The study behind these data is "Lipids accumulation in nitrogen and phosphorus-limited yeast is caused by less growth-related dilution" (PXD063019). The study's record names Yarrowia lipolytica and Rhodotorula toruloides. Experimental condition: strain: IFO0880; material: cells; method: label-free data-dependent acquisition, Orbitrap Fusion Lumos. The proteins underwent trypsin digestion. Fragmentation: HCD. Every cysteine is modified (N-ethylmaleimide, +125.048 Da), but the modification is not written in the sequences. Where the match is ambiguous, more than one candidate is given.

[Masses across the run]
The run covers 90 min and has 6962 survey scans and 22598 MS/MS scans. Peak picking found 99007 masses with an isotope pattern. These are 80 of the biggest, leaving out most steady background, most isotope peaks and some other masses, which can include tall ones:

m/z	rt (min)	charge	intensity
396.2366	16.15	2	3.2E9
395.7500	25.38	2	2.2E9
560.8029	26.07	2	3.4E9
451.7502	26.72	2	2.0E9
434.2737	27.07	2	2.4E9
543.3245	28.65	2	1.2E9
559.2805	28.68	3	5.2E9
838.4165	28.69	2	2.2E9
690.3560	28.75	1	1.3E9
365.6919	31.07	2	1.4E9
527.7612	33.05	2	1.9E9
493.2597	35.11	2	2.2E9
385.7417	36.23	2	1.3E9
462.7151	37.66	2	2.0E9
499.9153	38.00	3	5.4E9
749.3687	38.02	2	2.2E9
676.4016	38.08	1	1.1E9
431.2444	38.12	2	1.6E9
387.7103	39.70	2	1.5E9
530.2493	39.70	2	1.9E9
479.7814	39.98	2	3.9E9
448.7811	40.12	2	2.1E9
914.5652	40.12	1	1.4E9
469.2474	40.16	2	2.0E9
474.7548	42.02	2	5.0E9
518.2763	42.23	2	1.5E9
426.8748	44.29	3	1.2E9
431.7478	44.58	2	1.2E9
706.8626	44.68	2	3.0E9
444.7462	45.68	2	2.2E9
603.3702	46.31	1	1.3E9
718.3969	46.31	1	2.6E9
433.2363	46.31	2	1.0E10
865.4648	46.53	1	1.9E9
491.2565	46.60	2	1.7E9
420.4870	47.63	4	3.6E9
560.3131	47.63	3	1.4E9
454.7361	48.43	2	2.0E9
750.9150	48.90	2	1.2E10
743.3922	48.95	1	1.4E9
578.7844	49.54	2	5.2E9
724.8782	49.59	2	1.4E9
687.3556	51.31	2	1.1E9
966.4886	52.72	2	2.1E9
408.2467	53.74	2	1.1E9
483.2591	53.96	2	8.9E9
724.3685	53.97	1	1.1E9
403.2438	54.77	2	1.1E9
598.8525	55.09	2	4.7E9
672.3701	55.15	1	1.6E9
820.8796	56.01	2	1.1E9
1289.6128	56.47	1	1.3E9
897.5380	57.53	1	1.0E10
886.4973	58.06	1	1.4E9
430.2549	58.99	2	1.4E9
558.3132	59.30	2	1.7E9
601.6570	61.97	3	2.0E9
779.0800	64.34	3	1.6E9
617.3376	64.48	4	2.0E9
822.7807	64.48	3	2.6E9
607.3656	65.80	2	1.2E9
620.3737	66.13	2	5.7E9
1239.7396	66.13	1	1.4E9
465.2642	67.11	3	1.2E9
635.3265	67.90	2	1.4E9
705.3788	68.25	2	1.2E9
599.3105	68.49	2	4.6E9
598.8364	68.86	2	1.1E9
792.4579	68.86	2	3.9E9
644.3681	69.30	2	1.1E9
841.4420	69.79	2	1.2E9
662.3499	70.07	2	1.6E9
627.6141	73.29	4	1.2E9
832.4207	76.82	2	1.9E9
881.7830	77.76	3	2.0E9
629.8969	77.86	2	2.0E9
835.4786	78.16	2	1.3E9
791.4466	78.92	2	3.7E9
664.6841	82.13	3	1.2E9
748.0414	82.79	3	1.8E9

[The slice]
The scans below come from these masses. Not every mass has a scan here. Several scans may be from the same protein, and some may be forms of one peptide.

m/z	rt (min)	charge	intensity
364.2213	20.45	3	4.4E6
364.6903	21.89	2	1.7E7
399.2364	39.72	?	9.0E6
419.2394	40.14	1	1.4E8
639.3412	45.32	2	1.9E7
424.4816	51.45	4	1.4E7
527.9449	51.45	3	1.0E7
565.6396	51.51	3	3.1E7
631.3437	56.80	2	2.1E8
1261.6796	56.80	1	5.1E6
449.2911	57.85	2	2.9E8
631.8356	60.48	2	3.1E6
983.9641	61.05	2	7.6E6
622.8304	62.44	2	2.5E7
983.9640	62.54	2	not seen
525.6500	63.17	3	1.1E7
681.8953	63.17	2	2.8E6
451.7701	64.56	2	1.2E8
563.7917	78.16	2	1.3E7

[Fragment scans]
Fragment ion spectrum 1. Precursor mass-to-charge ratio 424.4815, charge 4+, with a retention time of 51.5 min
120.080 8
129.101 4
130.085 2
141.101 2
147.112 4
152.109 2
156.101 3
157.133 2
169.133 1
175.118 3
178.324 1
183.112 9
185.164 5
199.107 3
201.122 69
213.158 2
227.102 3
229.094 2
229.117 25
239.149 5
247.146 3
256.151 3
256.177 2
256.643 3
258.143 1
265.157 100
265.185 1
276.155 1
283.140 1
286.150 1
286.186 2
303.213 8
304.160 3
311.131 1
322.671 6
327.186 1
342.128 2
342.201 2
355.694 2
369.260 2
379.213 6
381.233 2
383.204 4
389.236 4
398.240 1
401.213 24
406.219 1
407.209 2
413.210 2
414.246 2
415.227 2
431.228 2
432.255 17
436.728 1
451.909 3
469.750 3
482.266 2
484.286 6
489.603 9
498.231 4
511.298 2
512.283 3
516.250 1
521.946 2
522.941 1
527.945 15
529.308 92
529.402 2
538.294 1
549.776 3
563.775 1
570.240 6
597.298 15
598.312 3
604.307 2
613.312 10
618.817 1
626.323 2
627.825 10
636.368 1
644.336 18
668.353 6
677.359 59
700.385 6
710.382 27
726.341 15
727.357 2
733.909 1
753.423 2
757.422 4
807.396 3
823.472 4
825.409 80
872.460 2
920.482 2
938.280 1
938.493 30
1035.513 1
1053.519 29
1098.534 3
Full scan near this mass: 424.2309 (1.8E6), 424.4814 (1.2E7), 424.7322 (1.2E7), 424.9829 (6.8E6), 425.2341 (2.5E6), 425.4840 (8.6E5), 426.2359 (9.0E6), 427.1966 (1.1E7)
What it could be: {"IDIVRPEDLDPERK": "99%"}
What each peak is: 265.157 = y4(2+), 529.308 = y4, 201.122 = a2, 677.359 = y11(2+), 938.493 = b8, 229.117 = b2, 644.336 = y5, 432.255 = y3, 527.945 = y13(3+), 627.825 = y10(2+), 489.603 = y12(3+), 303.213 = y2, 379.213 = y6(2+), 668.353 = y11-H2O(2+), 570.240 = internal-PEDLD, 484.286 = internal-DIVR, 322.671 = y5(2+), 185.164 = internal-IV-CO, 383.204 = internal-RPE, 129.101 = y1-H2O, 498.231 = internal-RPED, 823.472 = b7, 147.112 = y1, 757.422 = y6, 256.151 = y4-H2O(2+), 469.750 = b8(2+), 227.102 = internal-PE, 512.283 = y4-NH3, 256.643 = y4-NH3(2+), 549.776 = y9(2+), 199.107 = internal-PE-CO, 451.909 = y11(3+), 1098.534 = y9, 130.085 = y1-NH3, 256.177 = internal-VR, 342.128 = internal-PED, 369.260 = internal-IVR, 415.227 = y3-NH3, 152.109 = y2(2+), 511.298 = y4-H2O, 286.186 = y2-NH3, 414.246 = y3-H2O, 213.158 = internal-IV, 626.323 = y5-H2O, 920.482 = b8-H2O, 342.201 = b3, 733.909 = y12(2+), 618.817 = y10-H2O(2+), 286.150 = internal-ER, 436.728 = y7(2+)

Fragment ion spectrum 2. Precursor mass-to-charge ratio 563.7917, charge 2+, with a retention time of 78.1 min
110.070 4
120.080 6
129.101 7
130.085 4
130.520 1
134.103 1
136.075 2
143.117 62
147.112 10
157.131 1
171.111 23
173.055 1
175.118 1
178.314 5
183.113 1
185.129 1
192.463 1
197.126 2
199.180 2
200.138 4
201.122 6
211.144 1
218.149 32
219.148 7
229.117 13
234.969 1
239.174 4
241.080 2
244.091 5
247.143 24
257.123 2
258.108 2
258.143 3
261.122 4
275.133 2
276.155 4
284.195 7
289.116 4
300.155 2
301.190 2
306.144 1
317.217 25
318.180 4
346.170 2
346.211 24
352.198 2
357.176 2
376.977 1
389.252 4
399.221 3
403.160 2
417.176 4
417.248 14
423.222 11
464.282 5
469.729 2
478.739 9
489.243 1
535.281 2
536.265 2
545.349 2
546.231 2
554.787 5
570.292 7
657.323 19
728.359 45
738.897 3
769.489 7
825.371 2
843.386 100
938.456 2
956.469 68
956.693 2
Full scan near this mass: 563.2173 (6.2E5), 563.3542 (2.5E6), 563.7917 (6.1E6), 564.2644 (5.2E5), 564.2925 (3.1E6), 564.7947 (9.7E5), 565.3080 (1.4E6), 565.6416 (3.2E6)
What it could be: {"GLLDASFFEK": "99%"}
What each peak is: 843.386 = y7, 956.469 = y8, 143.117 = a2, 728.359 = y6, 171.111 = b2, 657.323 = y5, 229.117 = internal-LD, 423.222 = y3, 147.112 = y1, 478.739 = y8(2+), 284.195 = b3, 129.101 = y1-H2O, 570.292 = y4, 201.122 = internal-LD-CO, 120.080 = F immonium, 554.787 = precursor-H2O(2+), 276.155 = y2, 130.085 = y1-NH3, 399.221 = b4, 258.143 = y2-H2O, 938.456 = y8-H2O, 535.281 = y9(2+), 825.371 = y7-H2O, 300.155 = internal-LDA, 469.729 = y8-H2O(2+), 306.144 = internal-ASF

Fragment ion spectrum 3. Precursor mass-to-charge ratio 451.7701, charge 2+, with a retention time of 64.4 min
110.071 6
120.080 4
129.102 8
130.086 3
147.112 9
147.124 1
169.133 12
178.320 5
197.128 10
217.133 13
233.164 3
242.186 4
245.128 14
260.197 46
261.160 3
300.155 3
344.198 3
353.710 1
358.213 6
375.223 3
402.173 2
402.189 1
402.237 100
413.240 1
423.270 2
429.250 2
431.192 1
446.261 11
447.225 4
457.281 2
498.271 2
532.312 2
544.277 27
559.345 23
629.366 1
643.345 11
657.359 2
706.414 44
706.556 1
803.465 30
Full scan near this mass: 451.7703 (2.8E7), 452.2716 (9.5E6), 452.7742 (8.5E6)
What it could be: {"VPFIADLK": "99%"}
What each peak is: 402.237 = y7(2+), 260.197 = y2, 706.414 = y6, 803.465 = y7, 544.277 = internal-PFIAD, 559.345 = y5, 245.128 = internal-PF, 217.133 = internal-PF-CO, 169.133 = a2, 446.261 = y4, 643.345 = b6, 197.128 = b2, 147.112 = y1, 129.102 = y1-H2O, 358.213 = internal-PFI, 447.225 = internal-FIAD, 242.186 = y2-H2O, 120.080 = F immonium, 300.155 = internal-IAD, 130.086 = y1-NH3, 344.198 = b3, 233.164 = internal-FI-CO, 261.160 = internal-FI, 375.223 = y3, 429.250 = internal-PFIA, 657.359 = internal-PFIADL, 457.281 = b4, 413.240 = internal-IADL, 353.710 = y6(2+)

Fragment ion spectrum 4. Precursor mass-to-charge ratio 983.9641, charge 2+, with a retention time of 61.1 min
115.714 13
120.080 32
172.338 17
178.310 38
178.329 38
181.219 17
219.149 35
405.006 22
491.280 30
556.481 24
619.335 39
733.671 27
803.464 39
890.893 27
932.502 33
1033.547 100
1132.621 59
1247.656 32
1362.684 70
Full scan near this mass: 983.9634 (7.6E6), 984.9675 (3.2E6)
What it could be: {"VFDNEDDVTEAIQSGSIK": "90%"}
What each peak is: 1033.547 = y10, 1362.684 = y13, 1132.621 = y11, 619.335 = y6, 803.464 = y8, 219.149 = a2, 932.502 = y9, 120.080 = F immonium, 1247.656 = y12, 491.280 = y5

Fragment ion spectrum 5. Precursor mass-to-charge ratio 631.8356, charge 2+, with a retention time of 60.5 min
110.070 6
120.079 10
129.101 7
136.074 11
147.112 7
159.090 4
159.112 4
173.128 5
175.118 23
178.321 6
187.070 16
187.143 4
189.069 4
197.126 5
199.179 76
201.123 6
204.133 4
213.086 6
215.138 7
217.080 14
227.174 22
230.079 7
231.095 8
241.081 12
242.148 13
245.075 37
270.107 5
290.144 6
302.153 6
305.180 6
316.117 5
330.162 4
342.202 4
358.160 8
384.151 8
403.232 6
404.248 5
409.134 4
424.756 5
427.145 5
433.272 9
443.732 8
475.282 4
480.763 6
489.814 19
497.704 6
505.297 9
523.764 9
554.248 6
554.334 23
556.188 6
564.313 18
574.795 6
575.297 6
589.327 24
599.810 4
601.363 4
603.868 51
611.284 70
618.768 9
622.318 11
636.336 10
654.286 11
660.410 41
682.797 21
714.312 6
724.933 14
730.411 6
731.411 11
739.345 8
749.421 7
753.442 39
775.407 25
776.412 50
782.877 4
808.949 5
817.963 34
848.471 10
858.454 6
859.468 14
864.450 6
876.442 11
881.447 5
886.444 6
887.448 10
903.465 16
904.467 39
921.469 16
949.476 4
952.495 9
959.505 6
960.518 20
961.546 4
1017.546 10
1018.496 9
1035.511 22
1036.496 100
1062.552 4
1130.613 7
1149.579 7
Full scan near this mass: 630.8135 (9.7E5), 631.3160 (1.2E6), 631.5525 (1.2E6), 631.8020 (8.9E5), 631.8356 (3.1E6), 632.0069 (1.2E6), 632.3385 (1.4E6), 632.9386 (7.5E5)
What it could be: {"LIN(deam)GDIMTVTGK": "99%"}
What each peak is: 1036.496 = y10, 199.179 = a2, 227.174 = b2, 921.469 = y9, 903.465 = y9-H2O, 731.411 = y7-H2O, 636.336 = y6, 505.297 = y5, 1018.496 = y10-H2O, 147.112 = y1, 129.101 = y1-H2O, 749.421 = y7, 1149.579 = y11, 305.180 = y3, 575.297 = y11(2+), 864.450 = y8, 404.248 = y4, 204.133 = y2, 342.202 = b3

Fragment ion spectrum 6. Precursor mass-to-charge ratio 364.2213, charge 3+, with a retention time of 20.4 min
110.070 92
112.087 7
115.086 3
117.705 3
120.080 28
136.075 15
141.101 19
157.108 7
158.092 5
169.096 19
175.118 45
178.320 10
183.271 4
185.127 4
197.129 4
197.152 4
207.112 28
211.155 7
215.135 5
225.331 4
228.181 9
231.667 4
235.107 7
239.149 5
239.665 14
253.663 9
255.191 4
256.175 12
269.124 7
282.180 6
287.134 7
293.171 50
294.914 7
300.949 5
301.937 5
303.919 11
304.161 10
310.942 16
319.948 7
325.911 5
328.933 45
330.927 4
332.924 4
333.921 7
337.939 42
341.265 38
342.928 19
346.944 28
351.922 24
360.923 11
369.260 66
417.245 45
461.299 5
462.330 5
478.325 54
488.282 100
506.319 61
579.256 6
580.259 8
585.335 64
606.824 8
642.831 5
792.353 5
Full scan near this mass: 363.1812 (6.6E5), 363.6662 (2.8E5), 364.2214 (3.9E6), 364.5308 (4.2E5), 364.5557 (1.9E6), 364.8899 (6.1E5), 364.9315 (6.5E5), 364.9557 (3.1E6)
What it could be: {"RVLHPAIER": "65%", "RVLHPALER": "35%"}
Leucine and isoleucine cannot be told apart here.
What each peak is for the first candidate: 488.282 = y4, 110.070 = H immonium, 369.260 = b3, 585.335 = y5, 506.319 = b4, 478.325 = a4, 293.171 = y5(2+), 417.245 = y3, 175.118 = y1, 341.265 = a3, 120.080 = b2-NH3(2+), 141.101 = internal-PA-CO, 169.096 = internal-PA, 256.175 = b2, 304.161 = y2, 228.181 = a2, 253.663 = b4(2+), 287.134 = y2-NH3, 112.087 = R-NH3 immonium, 157.108 = y1-H2O, 282.180 = internal-PAI, 239.149 = b2-NH3, 158.092 = y1-NH3, 185.127 = internal-AI

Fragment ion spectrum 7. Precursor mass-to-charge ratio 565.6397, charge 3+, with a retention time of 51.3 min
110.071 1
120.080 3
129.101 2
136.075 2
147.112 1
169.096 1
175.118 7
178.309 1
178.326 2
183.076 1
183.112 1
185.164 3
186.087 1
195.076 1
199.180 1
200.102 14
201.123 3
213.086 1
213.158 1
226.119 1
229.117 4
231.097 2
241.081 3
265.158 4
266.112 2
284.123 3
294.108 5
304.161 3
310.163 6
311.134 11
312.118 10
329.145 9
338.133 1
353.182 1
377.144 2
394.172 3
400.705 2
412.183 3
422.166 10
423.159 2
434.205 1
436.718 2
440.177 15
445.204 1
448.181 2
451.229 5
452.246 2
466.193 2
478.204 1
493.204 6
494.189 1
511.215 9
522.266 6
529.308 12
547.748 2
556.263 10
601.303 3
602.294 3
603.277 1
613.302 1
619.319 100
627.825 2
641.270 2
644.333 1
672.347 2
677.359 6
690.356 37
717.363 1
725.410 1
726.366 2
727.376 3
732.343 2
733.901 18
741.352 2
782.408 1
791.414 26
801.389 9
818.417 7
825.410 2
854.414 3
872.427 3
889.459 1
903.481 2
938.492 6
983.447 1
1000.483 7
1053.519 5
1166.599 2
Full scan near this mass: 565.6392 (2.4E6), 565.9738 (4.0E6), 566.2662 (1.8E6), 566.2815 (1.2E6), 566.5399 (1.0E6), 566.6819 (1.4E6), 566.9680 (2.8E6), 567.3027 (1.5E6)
Same neutral mass as scan 1, at another charge and at about the same time. Shared peaks include scan 1's b8, y1, y4, y4(2+), y5, y10(2+), y11(2+) and y12(2+).
What it could be: {"IDIVRPEDLDPERK": "99%"}
What each peak is: 791.414 = y13(2+), 733.901 = y12(2+), 529.308 = y4, 677.359 = y11(2+), 938.492 = b8, 265.158 = y4(2+), 229.117 = b2, 201.123 = a2, 1166.599 = b10, 627.825 = y10(2+), 129.101 = y1-H2O, 782.408 = y13-H2O(2+), 147.112 = y1, 644.333 = y5

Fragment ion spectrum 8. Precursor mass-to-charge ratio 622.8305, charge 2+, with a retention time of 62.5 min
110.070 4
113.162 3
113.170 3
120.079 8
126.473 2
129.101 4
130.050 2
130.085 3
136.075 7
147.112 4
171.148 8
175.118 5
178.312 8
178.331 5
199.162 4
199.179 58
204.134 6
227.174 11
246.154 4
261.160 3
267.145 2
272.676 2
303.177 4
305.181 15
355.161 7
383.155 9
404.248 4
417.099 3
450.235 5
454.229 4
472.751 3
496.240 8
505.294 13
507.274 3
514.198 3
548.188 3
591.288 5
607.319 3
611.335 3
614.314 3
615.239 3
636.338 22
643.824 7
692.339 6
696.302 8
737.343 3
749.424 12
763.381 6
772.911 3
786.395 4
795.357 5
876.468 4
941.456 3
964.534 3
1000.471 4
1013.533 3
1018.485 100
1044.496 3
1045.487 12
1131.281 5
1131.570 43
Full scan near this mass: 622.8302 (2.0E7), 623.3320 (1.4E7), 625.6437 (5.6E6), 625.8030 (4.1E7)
Against scan 5, the neutral mass is about 18.01 Da lighter. The peaks in common include scan 5's b2, y1, y2, y3, y4, y5, y6 and y7. Shifted by that mass: scan 5's y10 to 1018.485, y11 to 1131.570.
What it could be: {"LIN(-nh3)GDIMTVTGK": "70%"}
What each peak is: 1018.485 = y10, 199.179 = a2, 1131.570 = y11, 636.338 = y6, 305.181 = y3, 505.294 = y5, 749.424 = y7, 227.174 = b2, 383.155 = internal-IN(-nh3)GD, 496.240 = b5, 204.134 = y2, 129.101 = y1-H2O, 404.248 = y4, 1000.471 = y10-H2O, 147.112 = y1, 614.314 = precursor-NH3(2+), 130.085 = y1-NH3

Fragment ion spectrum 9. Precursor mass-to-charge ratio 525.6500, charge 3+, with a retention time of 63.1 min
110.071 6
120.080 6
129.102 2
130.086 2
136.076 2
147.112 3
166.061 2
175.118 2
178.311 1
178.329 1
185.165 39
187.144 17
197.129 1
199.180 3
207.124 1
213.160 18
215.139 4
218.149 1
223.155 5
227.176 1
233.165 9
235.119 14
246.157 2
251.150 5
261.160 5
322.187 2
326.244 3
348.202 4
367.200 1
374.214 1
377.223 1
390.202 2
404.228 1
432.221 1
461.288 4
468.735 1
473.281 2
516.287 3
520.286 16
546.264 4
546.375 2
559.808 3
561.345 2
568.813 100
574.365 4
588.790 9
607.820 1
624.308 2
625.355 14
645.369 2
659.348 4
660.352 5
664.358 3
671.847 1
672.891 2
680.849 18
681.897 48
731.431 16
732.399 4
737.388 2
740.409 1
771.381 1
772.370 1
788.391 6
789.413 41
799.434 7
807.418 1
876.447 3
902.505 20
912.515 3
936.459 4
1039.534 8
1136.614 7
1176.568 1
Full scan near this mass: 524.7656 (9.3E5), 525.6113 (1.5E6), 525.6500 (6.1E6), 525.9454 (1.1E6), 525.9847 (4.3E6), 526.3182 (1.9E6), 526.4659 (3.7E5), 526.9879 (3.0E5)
What it could be: {"IVLLPHIGSATVQAR": "99%"}
What each peak is: 568.813 = y11(2+), 681.897 = y13(2+), 185.165 = a2, 902.505 = y9, 213.160 = b2, 731.431 = y14(2+), 520.286 = y10(2+), 235.119 = internal-PH, 625.355 = y12(2+), 1136.614 = y11, 110.071 = H immonium, 251.150 = internal-HI, 223.155 = internal-HI-CO, 348.202 = internal-LPH, 461.288 = internal-LLPH, 732.399 = y7, 559.808 = y11-H2O(2+), 326.244 = b3, 199.180 = internal-LL-CO, 672.891 = y13-H2O(2+), 246.157 = y2, 175.118 = y1, 645.369 = y6, 473.281 = y4, 207.124 = internal-PH-CO, 374.214 = y3, 227.176 = internal-LL

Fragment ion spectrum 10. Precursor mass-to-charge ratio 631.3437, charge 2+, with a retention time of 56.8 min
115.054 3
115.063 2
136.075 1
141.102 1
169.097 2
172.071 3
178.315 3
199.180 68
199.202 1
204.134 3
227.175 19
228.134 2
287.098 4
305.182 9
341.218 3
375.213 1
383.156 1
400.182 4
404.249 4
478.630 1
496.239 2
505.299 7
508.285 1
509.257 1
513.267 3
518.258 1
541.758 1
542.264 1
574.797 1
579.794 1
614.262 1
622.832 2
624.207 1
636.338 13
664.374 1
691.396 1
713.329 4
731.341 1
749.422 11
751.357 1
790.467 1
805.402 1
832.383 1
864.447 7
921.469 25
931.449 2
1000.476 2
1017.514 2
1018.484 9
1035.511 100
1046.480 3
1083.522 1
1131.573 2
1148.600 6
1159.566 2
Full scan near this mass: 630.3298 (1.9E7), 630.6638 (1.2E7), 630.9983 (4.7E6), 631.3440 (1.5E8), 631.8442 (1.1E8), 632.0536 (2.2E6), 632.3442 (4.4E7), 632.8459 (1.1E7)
Compared with scan 5, the neutral mass is about 0.98 Da lighter. The peaks in common include that scan's y2, y3, y4, y5, y6, y7, y8 and y9. Shifted by that mass, divided by the ion's charge: that scan's b3 to 341.218, y10 to 1035.511, y11 to 1148.600, y11(2+) to 574.797.
What it could be: {"LINGDIMTVTGK": "99%"}
What each peak is: 1035.511 = y10, 199.180 = a2, 921.469 = y9, 227.175 = b2, 636.338 = y6, 749.422 = y7, 305.182 = y3, 1018.484 = y10-NH3, 864.447 = y8, 505.299 = y5, 1148.600 = y11, 404.249 = y4, 287.098 = internal-NGD, 400.182 = internal-INGD, 341.218 = b3, 172.071 = internal-NG, 204.134 = y2, 513.267 = b5, 228.134 = internal-IN, 1131.573 = y11-NH3, 496.239 = b5-NH3, 622.832 = precursor-NH3(2+), 1017.514 = y10-H2O, 518.258 = y10(2+), 509.257 = y10-H2O(2+), 574.797 = y11(2+), 375.213 = y7(2+)

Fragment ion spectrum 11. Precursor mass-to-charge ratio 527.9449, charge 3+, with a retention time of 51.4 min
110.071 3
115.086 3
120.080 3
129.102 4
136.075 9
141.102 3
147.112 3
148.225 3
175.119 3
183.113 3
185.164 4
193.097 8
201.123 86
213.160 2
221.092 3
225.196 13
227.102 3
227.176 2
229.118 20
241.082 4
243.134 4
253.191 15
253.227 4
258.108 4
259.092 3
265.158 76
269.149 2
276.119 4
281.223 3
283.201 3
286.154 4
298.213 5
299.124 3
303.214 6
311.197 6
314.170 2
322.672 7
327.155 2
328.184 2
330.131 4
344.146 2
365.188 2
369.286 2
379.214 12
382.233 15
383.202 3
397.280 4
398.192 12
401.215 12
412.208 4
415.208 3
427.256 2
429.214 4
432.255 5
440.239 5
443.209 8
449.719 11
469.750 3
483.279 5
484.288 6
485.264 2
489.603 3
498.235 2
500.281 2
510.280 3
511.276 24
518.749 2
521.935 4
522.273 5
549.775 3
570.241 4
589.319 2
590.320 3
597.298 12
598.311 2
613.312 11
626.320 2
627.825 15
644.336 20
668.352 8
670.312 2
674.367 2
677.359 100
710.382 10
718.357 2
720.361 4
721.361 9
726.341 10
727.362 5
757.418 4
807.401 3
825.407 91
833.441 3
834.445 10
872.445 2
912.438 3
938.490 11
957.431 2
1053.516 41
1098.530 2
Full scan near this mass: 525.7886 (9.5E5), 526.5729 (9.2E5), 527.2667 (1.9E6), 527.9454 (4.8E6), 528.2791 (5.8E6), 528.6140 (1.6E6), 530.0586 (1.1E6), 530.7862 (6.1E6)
Compared with scan 1, this peptide measures about 113.08 Da lighter. The two peak together, so the shorter may have broken off the longer in the ion source. Shared peaks include scan 1's y5(2+), y6, y6(2+), y9, y9(2+), y10(2+), y11(2+) and y12(3+). Shifted by that mass: that scan's b3 to 229.118 (b2 here), b7 to 710.382 (b6 here), b8 to 825.407 (b7 here).
What it could be: {"DIVRPEDLDPERK": "99%"}
What each peak is: 677.359 = y11(2+), 825.407 = b7, 201.123 = a2, 265.158 = y4(2+), 1053.516 = b9, 644.336 = y5, 229.118 = b2, 627.825 = y10(2+), 379.214 = y6(2+), 938.490 = b8, 710.382 = b6, 668.352 = y11-H2O(2+), 322.672 = y5(2+), 303.214 = y2, 484.288 = b4, 432.255 = y3, 522.273 = precursor-NH3(3+), 185.164 = internal-IV-CO, 757.418 = y6, 570.241 = internal-PEDLD, 129.102 = y1-H2O, 549.775 = y9(2+), 147.112 = y1, 469.750 = b8(2+), 807.401 = b7-H2O, 489.603 = y12(3+), 227.102 = internal-PE, 383.202 = internal-RPE, 344.146 = internal-DLD, 328.184 = b3, 213.160 = internal-IV, 1098.530 = y9, 518.749 = b9-NH3(2+), 872.445 = y7, 718.357 = b12(2+), 626.320 = y5-H2O

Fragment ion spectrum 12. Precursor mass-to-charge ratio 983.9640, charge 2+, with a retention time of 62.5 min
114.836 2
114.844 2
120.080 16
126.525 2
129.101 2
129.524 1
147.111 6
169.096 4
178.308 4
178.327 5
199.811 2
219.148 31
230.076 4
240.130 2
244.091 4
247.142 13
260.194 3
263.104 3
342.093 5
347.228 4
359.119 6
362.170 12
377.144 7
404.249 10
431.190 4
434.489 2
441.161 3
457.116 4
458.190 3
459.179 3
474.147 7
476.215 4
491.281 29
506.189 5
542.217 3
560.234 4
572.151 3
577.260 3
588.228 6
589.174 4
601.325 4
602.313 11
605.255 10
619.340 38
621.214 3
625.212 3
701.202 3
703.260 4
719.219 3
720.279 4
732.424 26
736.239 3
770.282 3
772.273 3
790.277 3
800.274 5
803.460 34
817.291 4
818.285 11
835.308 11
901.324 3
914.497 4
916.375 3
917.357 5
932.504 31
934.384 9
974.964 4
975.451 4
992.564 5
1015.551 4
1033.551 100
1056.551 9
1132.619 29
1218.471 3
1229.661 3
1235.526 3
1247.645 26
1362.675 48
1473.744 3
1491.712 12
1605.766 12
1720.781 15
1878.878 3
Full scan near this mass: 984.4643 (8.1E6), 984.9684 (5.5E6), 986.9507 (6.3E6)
Same precursor as scan 4. Shared peaks include that scan's y5, y6, y8, y9, y10, y11, y12 and y13.
What it could be: {"VFDNEDDVTEAIQSGSIK": "99%"}
What each peak is: 1033.551 = y10, 1362.675 = y13, 619.340 = y6, 803.460 = y8, 932.504 = y9, 219.148 = a2, 491.281 = y5, 1132.619 = y11, 1247.645 = y12, 732.424 = y7, 120.080 = F immonium, 1720.781 = y16, 247.142 = b2, 362.170 = b3, 1491.712 = y14, 1605.766 = y15, 835.308 = b7, 602.313 = y6-NH3, 818.285 = b7-NH3, 605.255 = b5, 404.249 = y4, 934.384 = b8, 377.144 = internal-FDN, 474.147 = internal-DNED, 147.111 = y1, 588.228 = b5-NH3, 359.119 = internal-DNE, 917.357 = b8-NH3, 506.189 = internal-FDNE, 817.291 = b7-H2O, 975.451 = precursor-NH3(2+), 601.325 = y6-H2O, 347.228 = y3, 230.076 = internal-DN, 914.497 = y9-H2O, 703.260 = b6-NH3, 244.091 = internal-NE, 720.279 = b6, 974.964 = precursor-H2O(2+), 476.215 = b4, 263.104 = internal-FD, 916.375 = b8-H2O, 577.260 = a5, 1218.471 = b11-NH3, 260.194 = y2, 129.101 = y1-H2O

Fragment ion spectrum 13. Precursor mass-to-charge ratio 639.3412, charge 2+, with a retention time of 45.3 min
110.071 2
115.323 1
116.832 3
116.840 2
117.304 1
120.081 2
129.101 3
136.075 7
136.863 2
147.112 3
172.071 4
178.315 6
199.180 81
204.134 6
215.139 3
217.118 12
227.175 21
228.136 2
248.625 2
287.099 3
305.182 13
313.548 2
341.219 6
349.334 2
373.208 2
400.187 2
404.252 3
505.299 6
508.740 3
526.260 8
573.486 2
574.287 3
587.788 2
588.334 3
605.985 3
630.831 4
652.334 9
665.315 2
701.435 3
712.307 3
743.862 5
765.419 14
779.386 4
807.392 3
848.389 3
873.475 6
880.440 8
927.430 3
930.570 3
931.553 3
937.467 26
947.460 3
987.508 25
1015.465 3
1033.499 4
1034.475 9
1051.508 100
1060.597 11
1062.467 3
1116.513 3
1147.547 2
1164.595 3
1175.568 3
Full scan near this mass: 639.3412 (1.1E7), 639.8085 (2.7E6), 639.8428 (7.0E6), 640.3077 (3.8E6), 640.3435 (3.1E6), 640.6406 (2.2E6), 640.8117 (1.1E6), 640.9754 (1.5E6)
Relative to scan 10, the neutral mass is about 15.99 Da heavier. Recurring here: that scan's b2, b3, y2, y3, y4 and y5. Shifted by that mass: scan 10's y6 to 652.334, y7 to 765.419, y8 to 880.440, y9 to 937.467, y10 to 1051.508.
What it could be: {"LINGDIM(ox)TVTGK": "99%"}
What each peak is: 1051.508 = y10, 199.180 = a2, 937.467 = y9, 987.508 = y10-CH4SO, 227.175 = b2, 765.419 = y7, 305.182 = y3, 652.334 = y6, 1034.475 = y10-NH3, 880.440 = y8, 526.260 = y10(2+), 505.299 = y5, 204.134 = y2, 341.219 = b3, 172.071 = internal-NG, 630.831 = precursor-NH3(2+), 1033.499 = y10-H2O, 287.099 = internal-NGD, 1164.595 = y11, 147.112 = y1, 404.252 = y4, 588.334 = y6-CH4SO, 129.101 = y1-H2O, 574.287 = y11-NH3(2+), 228.136 = internal-IN

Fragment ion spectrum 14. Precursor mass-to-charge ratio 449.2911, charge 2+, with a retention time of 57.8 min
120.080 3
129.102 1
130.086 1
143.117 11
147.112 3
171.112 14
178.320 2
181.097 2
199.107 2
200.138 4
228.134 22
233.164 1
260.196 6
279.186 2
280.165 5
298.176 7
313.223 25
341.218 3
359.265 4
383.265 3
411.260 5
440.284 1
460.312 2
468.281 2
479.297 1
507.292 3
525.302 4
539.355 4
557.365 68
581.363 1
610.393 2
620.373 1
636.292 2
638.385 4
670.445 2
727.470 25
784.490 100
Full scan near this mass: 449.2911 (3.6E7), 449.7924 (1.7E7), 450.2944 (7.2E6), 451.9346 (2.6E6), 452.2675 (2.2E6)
What it could be: {"IGGIPTVLK": "99%"}
What each peak is: 784.490 = y8, 557.365 = y5, 727.470 = y7, 313.223 = a4, 228.134 = b3, 171.112 = b2, 143.117 = a2, 298.176 = internal-PTV, 260.196 = y2, 411.260 = internal-IPTV, 280.165 = internal-PTV-H2O, 638.385 = b7, 359.265 = y3, 539.355 = y5-H2O, 200.138 = a3, 341.218 = b4, 147.112 = y1, 181.097 = internal-PT-H2O, 460.312 = y4, 279.186 = y5(2+), 670.445 = y6, 199.107 = internal-PT, 610.393 = a7, 129.102 = y1-H2O, 620.373 = b7-H2O, 130.086 = y1-NH3, 440.284 = precursor-H2O(2+)

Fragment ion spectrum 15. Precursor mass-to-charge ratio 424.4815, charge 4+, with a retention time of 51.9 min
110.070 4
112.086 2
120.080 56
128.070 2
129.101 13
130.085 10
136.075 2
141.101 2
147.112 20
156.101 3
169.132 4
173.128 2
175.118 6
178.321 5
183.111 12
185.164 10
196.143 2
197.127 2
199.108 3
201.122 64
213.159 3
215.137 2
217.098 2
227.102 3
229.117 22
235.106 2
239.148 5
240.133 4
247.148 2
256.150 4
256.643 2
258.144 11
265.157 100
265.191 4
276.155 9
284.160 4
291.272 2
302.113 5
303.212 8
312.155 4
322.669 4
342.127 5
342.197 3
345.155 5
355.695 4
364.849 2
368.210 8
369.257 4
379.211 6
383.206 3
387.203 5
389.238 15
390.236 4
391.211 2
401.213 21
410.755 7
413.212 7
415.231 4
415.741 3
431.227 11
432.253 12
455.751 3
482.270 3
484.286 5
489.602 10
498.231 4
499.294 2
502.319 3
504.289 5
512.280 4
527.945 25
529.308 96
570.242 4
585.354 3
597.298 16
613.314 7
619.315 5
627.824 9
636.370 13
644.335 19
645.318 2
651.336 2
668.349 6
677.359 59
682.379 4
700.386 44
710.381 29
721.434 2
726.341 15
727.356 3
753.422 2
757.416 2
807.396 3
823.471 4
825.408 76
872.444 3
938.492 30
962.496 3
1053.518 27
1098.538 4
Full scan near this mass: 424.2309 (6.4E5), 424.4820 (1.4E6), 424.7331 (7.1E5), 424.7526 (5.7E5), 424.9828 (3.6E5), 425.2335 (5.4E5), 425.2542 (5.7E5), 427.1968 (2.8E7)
Same precursor as scan 1 and at about the same time. Recurring here: scan 1's y5(2+), y6, y6(2+), y9, y10(2+), y11(2+), y12(3+) and y13(3+).
What it could be: {"IDIVRPEDLDPERK": "99%"}
What each peak is: 265.157 = y4(2+), 529.308 = y4, 201.122 = a2, 677.359 = y11(2+), 938.492 = b8, 527.945 = y13(3+), 229.117 = b2, 147.112 = y1, 644.335 = y5, 129.101 = y1-H2O, 432.253 = y3, 185.164 = internal-IV-CO, 130.085 = y1-NH3, 489.602 = y12(3+), 627.824 = y10(2+), 303.212 = y2, 668.349 = y11-H2O(2+), 379.211 = y6(2+), 342.127 = internal-PED, 484.286 = internal-DIVR, 619.315 = y10-NH3(2+), 570.242 = internal-PEDLD, 369.257 = internal-IVR, 415.231 = y3-NH3, 498.231 = internal-RPED, 512.280 = y4-NH3, 823.471 = b7, 322.669 = y5(2+), 1098.538 = y9, 256.150 = y4-H2O(2+), 227.102 = internal-PE, 213.159 = internal-IV, 482.270 = internal-VRPE, 199.108 = internal-PE-CO, 342.197 = b3, 872.444 = y7, 757.416 = y6, 256.643 = y4-NH3(2+), 112.086 = R-NH3 immonium

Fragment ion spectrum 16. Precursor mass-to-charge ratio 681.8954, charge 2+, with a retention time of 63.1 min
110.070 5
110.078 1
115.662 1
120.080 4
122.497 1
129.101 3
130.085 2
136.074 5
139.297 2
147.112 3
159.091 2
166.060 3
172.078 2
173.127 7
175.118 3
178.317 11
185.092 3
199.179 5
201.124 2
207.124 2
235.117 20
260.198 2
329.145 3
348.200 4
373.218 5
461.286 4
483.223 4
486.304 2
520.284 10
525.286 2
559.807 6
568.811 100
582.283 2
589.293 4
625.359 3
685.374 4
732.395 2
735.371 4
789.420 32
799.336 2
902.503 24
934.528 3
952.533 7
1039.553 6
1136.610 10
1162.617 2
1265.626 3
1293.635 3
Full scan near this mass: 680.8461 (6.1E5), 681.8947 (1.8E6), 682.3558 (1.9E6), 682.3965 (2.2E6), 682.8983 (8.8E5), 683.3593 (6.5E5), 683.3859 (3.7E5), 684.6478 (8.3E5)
Relative to scan 9, the neutral mass is about 212.15 Da lighter. The two peak together, so the shorter may have broken off the longer in the ion source. The peaks in common include that scan's y1, y7, y9, y10(2+), y11, y11(2+) and y12(2+).
What it could be: {"LLPHIGSATVQAR": "99%"}
What each peak is: 568.811 = y11(2+), 789.420 = y8, 902.503 = y9, 235.117 = internal-PH, 1136.610 = y11, 520.284 = y10(2+), 173.127 = internal-TV-CO, 1039.553 = y10, 559.807 = y11-H2O(2+), 199.179 = a2, 110.070 = H immonium, 348.200 = internal-LPH, 461.286 = b4, 175.118 = y1, 625.359 = y12(2+), 732.395 = y7, 207.124 = internal-PH-CO, 201.124 = internal-TV

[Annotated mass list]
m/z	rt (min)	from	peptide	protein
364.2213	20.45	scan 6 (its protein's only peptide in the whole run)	RVLHPAIER (I or L uncertain)	BY PROTMAP: gi|472586103|gb|EMS23645.1| Frequency clock protein [Rhodosporidium toruloides NP11] gi|647395492|emb|CDR36945.1| RHTO0S02e08900g1_1 [Rhodosporidium toruloides] (A0A0K3C7A0) (rests on one peptide)
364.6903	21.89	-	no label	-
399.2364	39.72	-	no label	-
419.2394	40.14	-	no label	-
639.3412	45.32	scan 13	LINGDIM(ox)TVTGK	dihydroxy-acid dehydratase (A0A0K3CMD9)
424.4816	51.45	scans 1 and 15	IDIVRPEDLDPERK	BY PROTMAP: gi|342321539|gb|EGU13472.1| GTP binding protein 4 [Rhodotorula glutinis ATCC 204091] (A0A0K3CHX8)
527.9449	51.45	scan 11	DIVRPEDLDPERK	BY PROTMAP: gi|342321539|gb|EGU13472.1| GTP binding protein 4 [Rhodotorula glutinis ATCC 204091] (A0A0K3CHX8)
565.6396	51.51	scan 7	IDIVRPEDLDPERK	BY PROTMAP: gi|342321539|gb|EGU13472.1| GTP binding protein 4 [Rhodotorula glutinis ATCC 204091] (A0A0K3CHX8)
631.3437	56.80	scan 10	LINGDIMTVTGK	dihydroxy-acid dehydratase (A0A0K3CMD9)
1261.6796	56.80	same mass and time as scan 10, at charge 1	LINGDIMTVTGK	dihydroxy-acid dehydratase (A0A0K3CMD9)
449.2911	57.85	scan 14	IGGIPTVLK	dihydroxy-acid dehydratase (A0A0K3CMD9)
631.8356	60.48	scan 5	LIN(deam)GDIMTVTGK	dihydroxy-acid dehydratase (A0A0K3CMD9)
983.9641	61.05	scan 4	VFDNEDDVTEAIQSGSIK	dihydroxy-acid dehydratase (A0A0K3CMD9)
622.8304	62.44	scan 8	LIN(-nh3)GDIMTVTGK (uncertain)	dihydroxy-acid dehydratase (A0A0K3CMD9), if the peptide is right
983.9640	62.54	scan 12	VFDNEDDVTEAIQSGSIK	dihydroxy-acid dehydratase (A0A0K3CMD9)
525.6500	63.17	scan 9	IVLLPHIGSATVQAR	Glyoxylate reductase (A0A2S9ZYM4)
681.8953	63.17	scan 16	LLPHIGSATVQAR	Glyoxylate reductase (A0A2S9ZYM4)
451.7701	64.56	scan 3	VPFIADLK	dihydroxy-acid dehydratase (A0A0K3CMD9)
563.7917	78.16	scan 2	GLLDASFFEK	Glyoxylate reductase (A0A2S9ZYM4)

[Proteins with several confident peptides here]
- Scans 1, 7, 11 and 15: 2 peptides of BY PROTMAP: gi|342321539|gb|EGU13472.1| GTP binding protein 4 [Rhodotorula glutinis ATCC 204091] (FGENESH: predicted gene_8.279, A0A0K3CHX8). These scans cover residues 291-304 of its 1007 residues.
- Scans 2, 9 and 16: 3 peptides of Glyoxylate reductase (AAT19DRAFT_11036, A0A2S9ZYM4). These scans cover residues 247-256 and 312-326 of its 354 residues.
- Scans 3, 4, 5, 10, 12, 13 and 14: 4 peptides of dihydroxy-acid dehydratase (FGENESH: predicted gene_10.338, A0A0K3CMD9). These scans cover residues 323-330, 343-351, 358-369 and 431-448 of its 582 residues. Scan 8 may belong here too.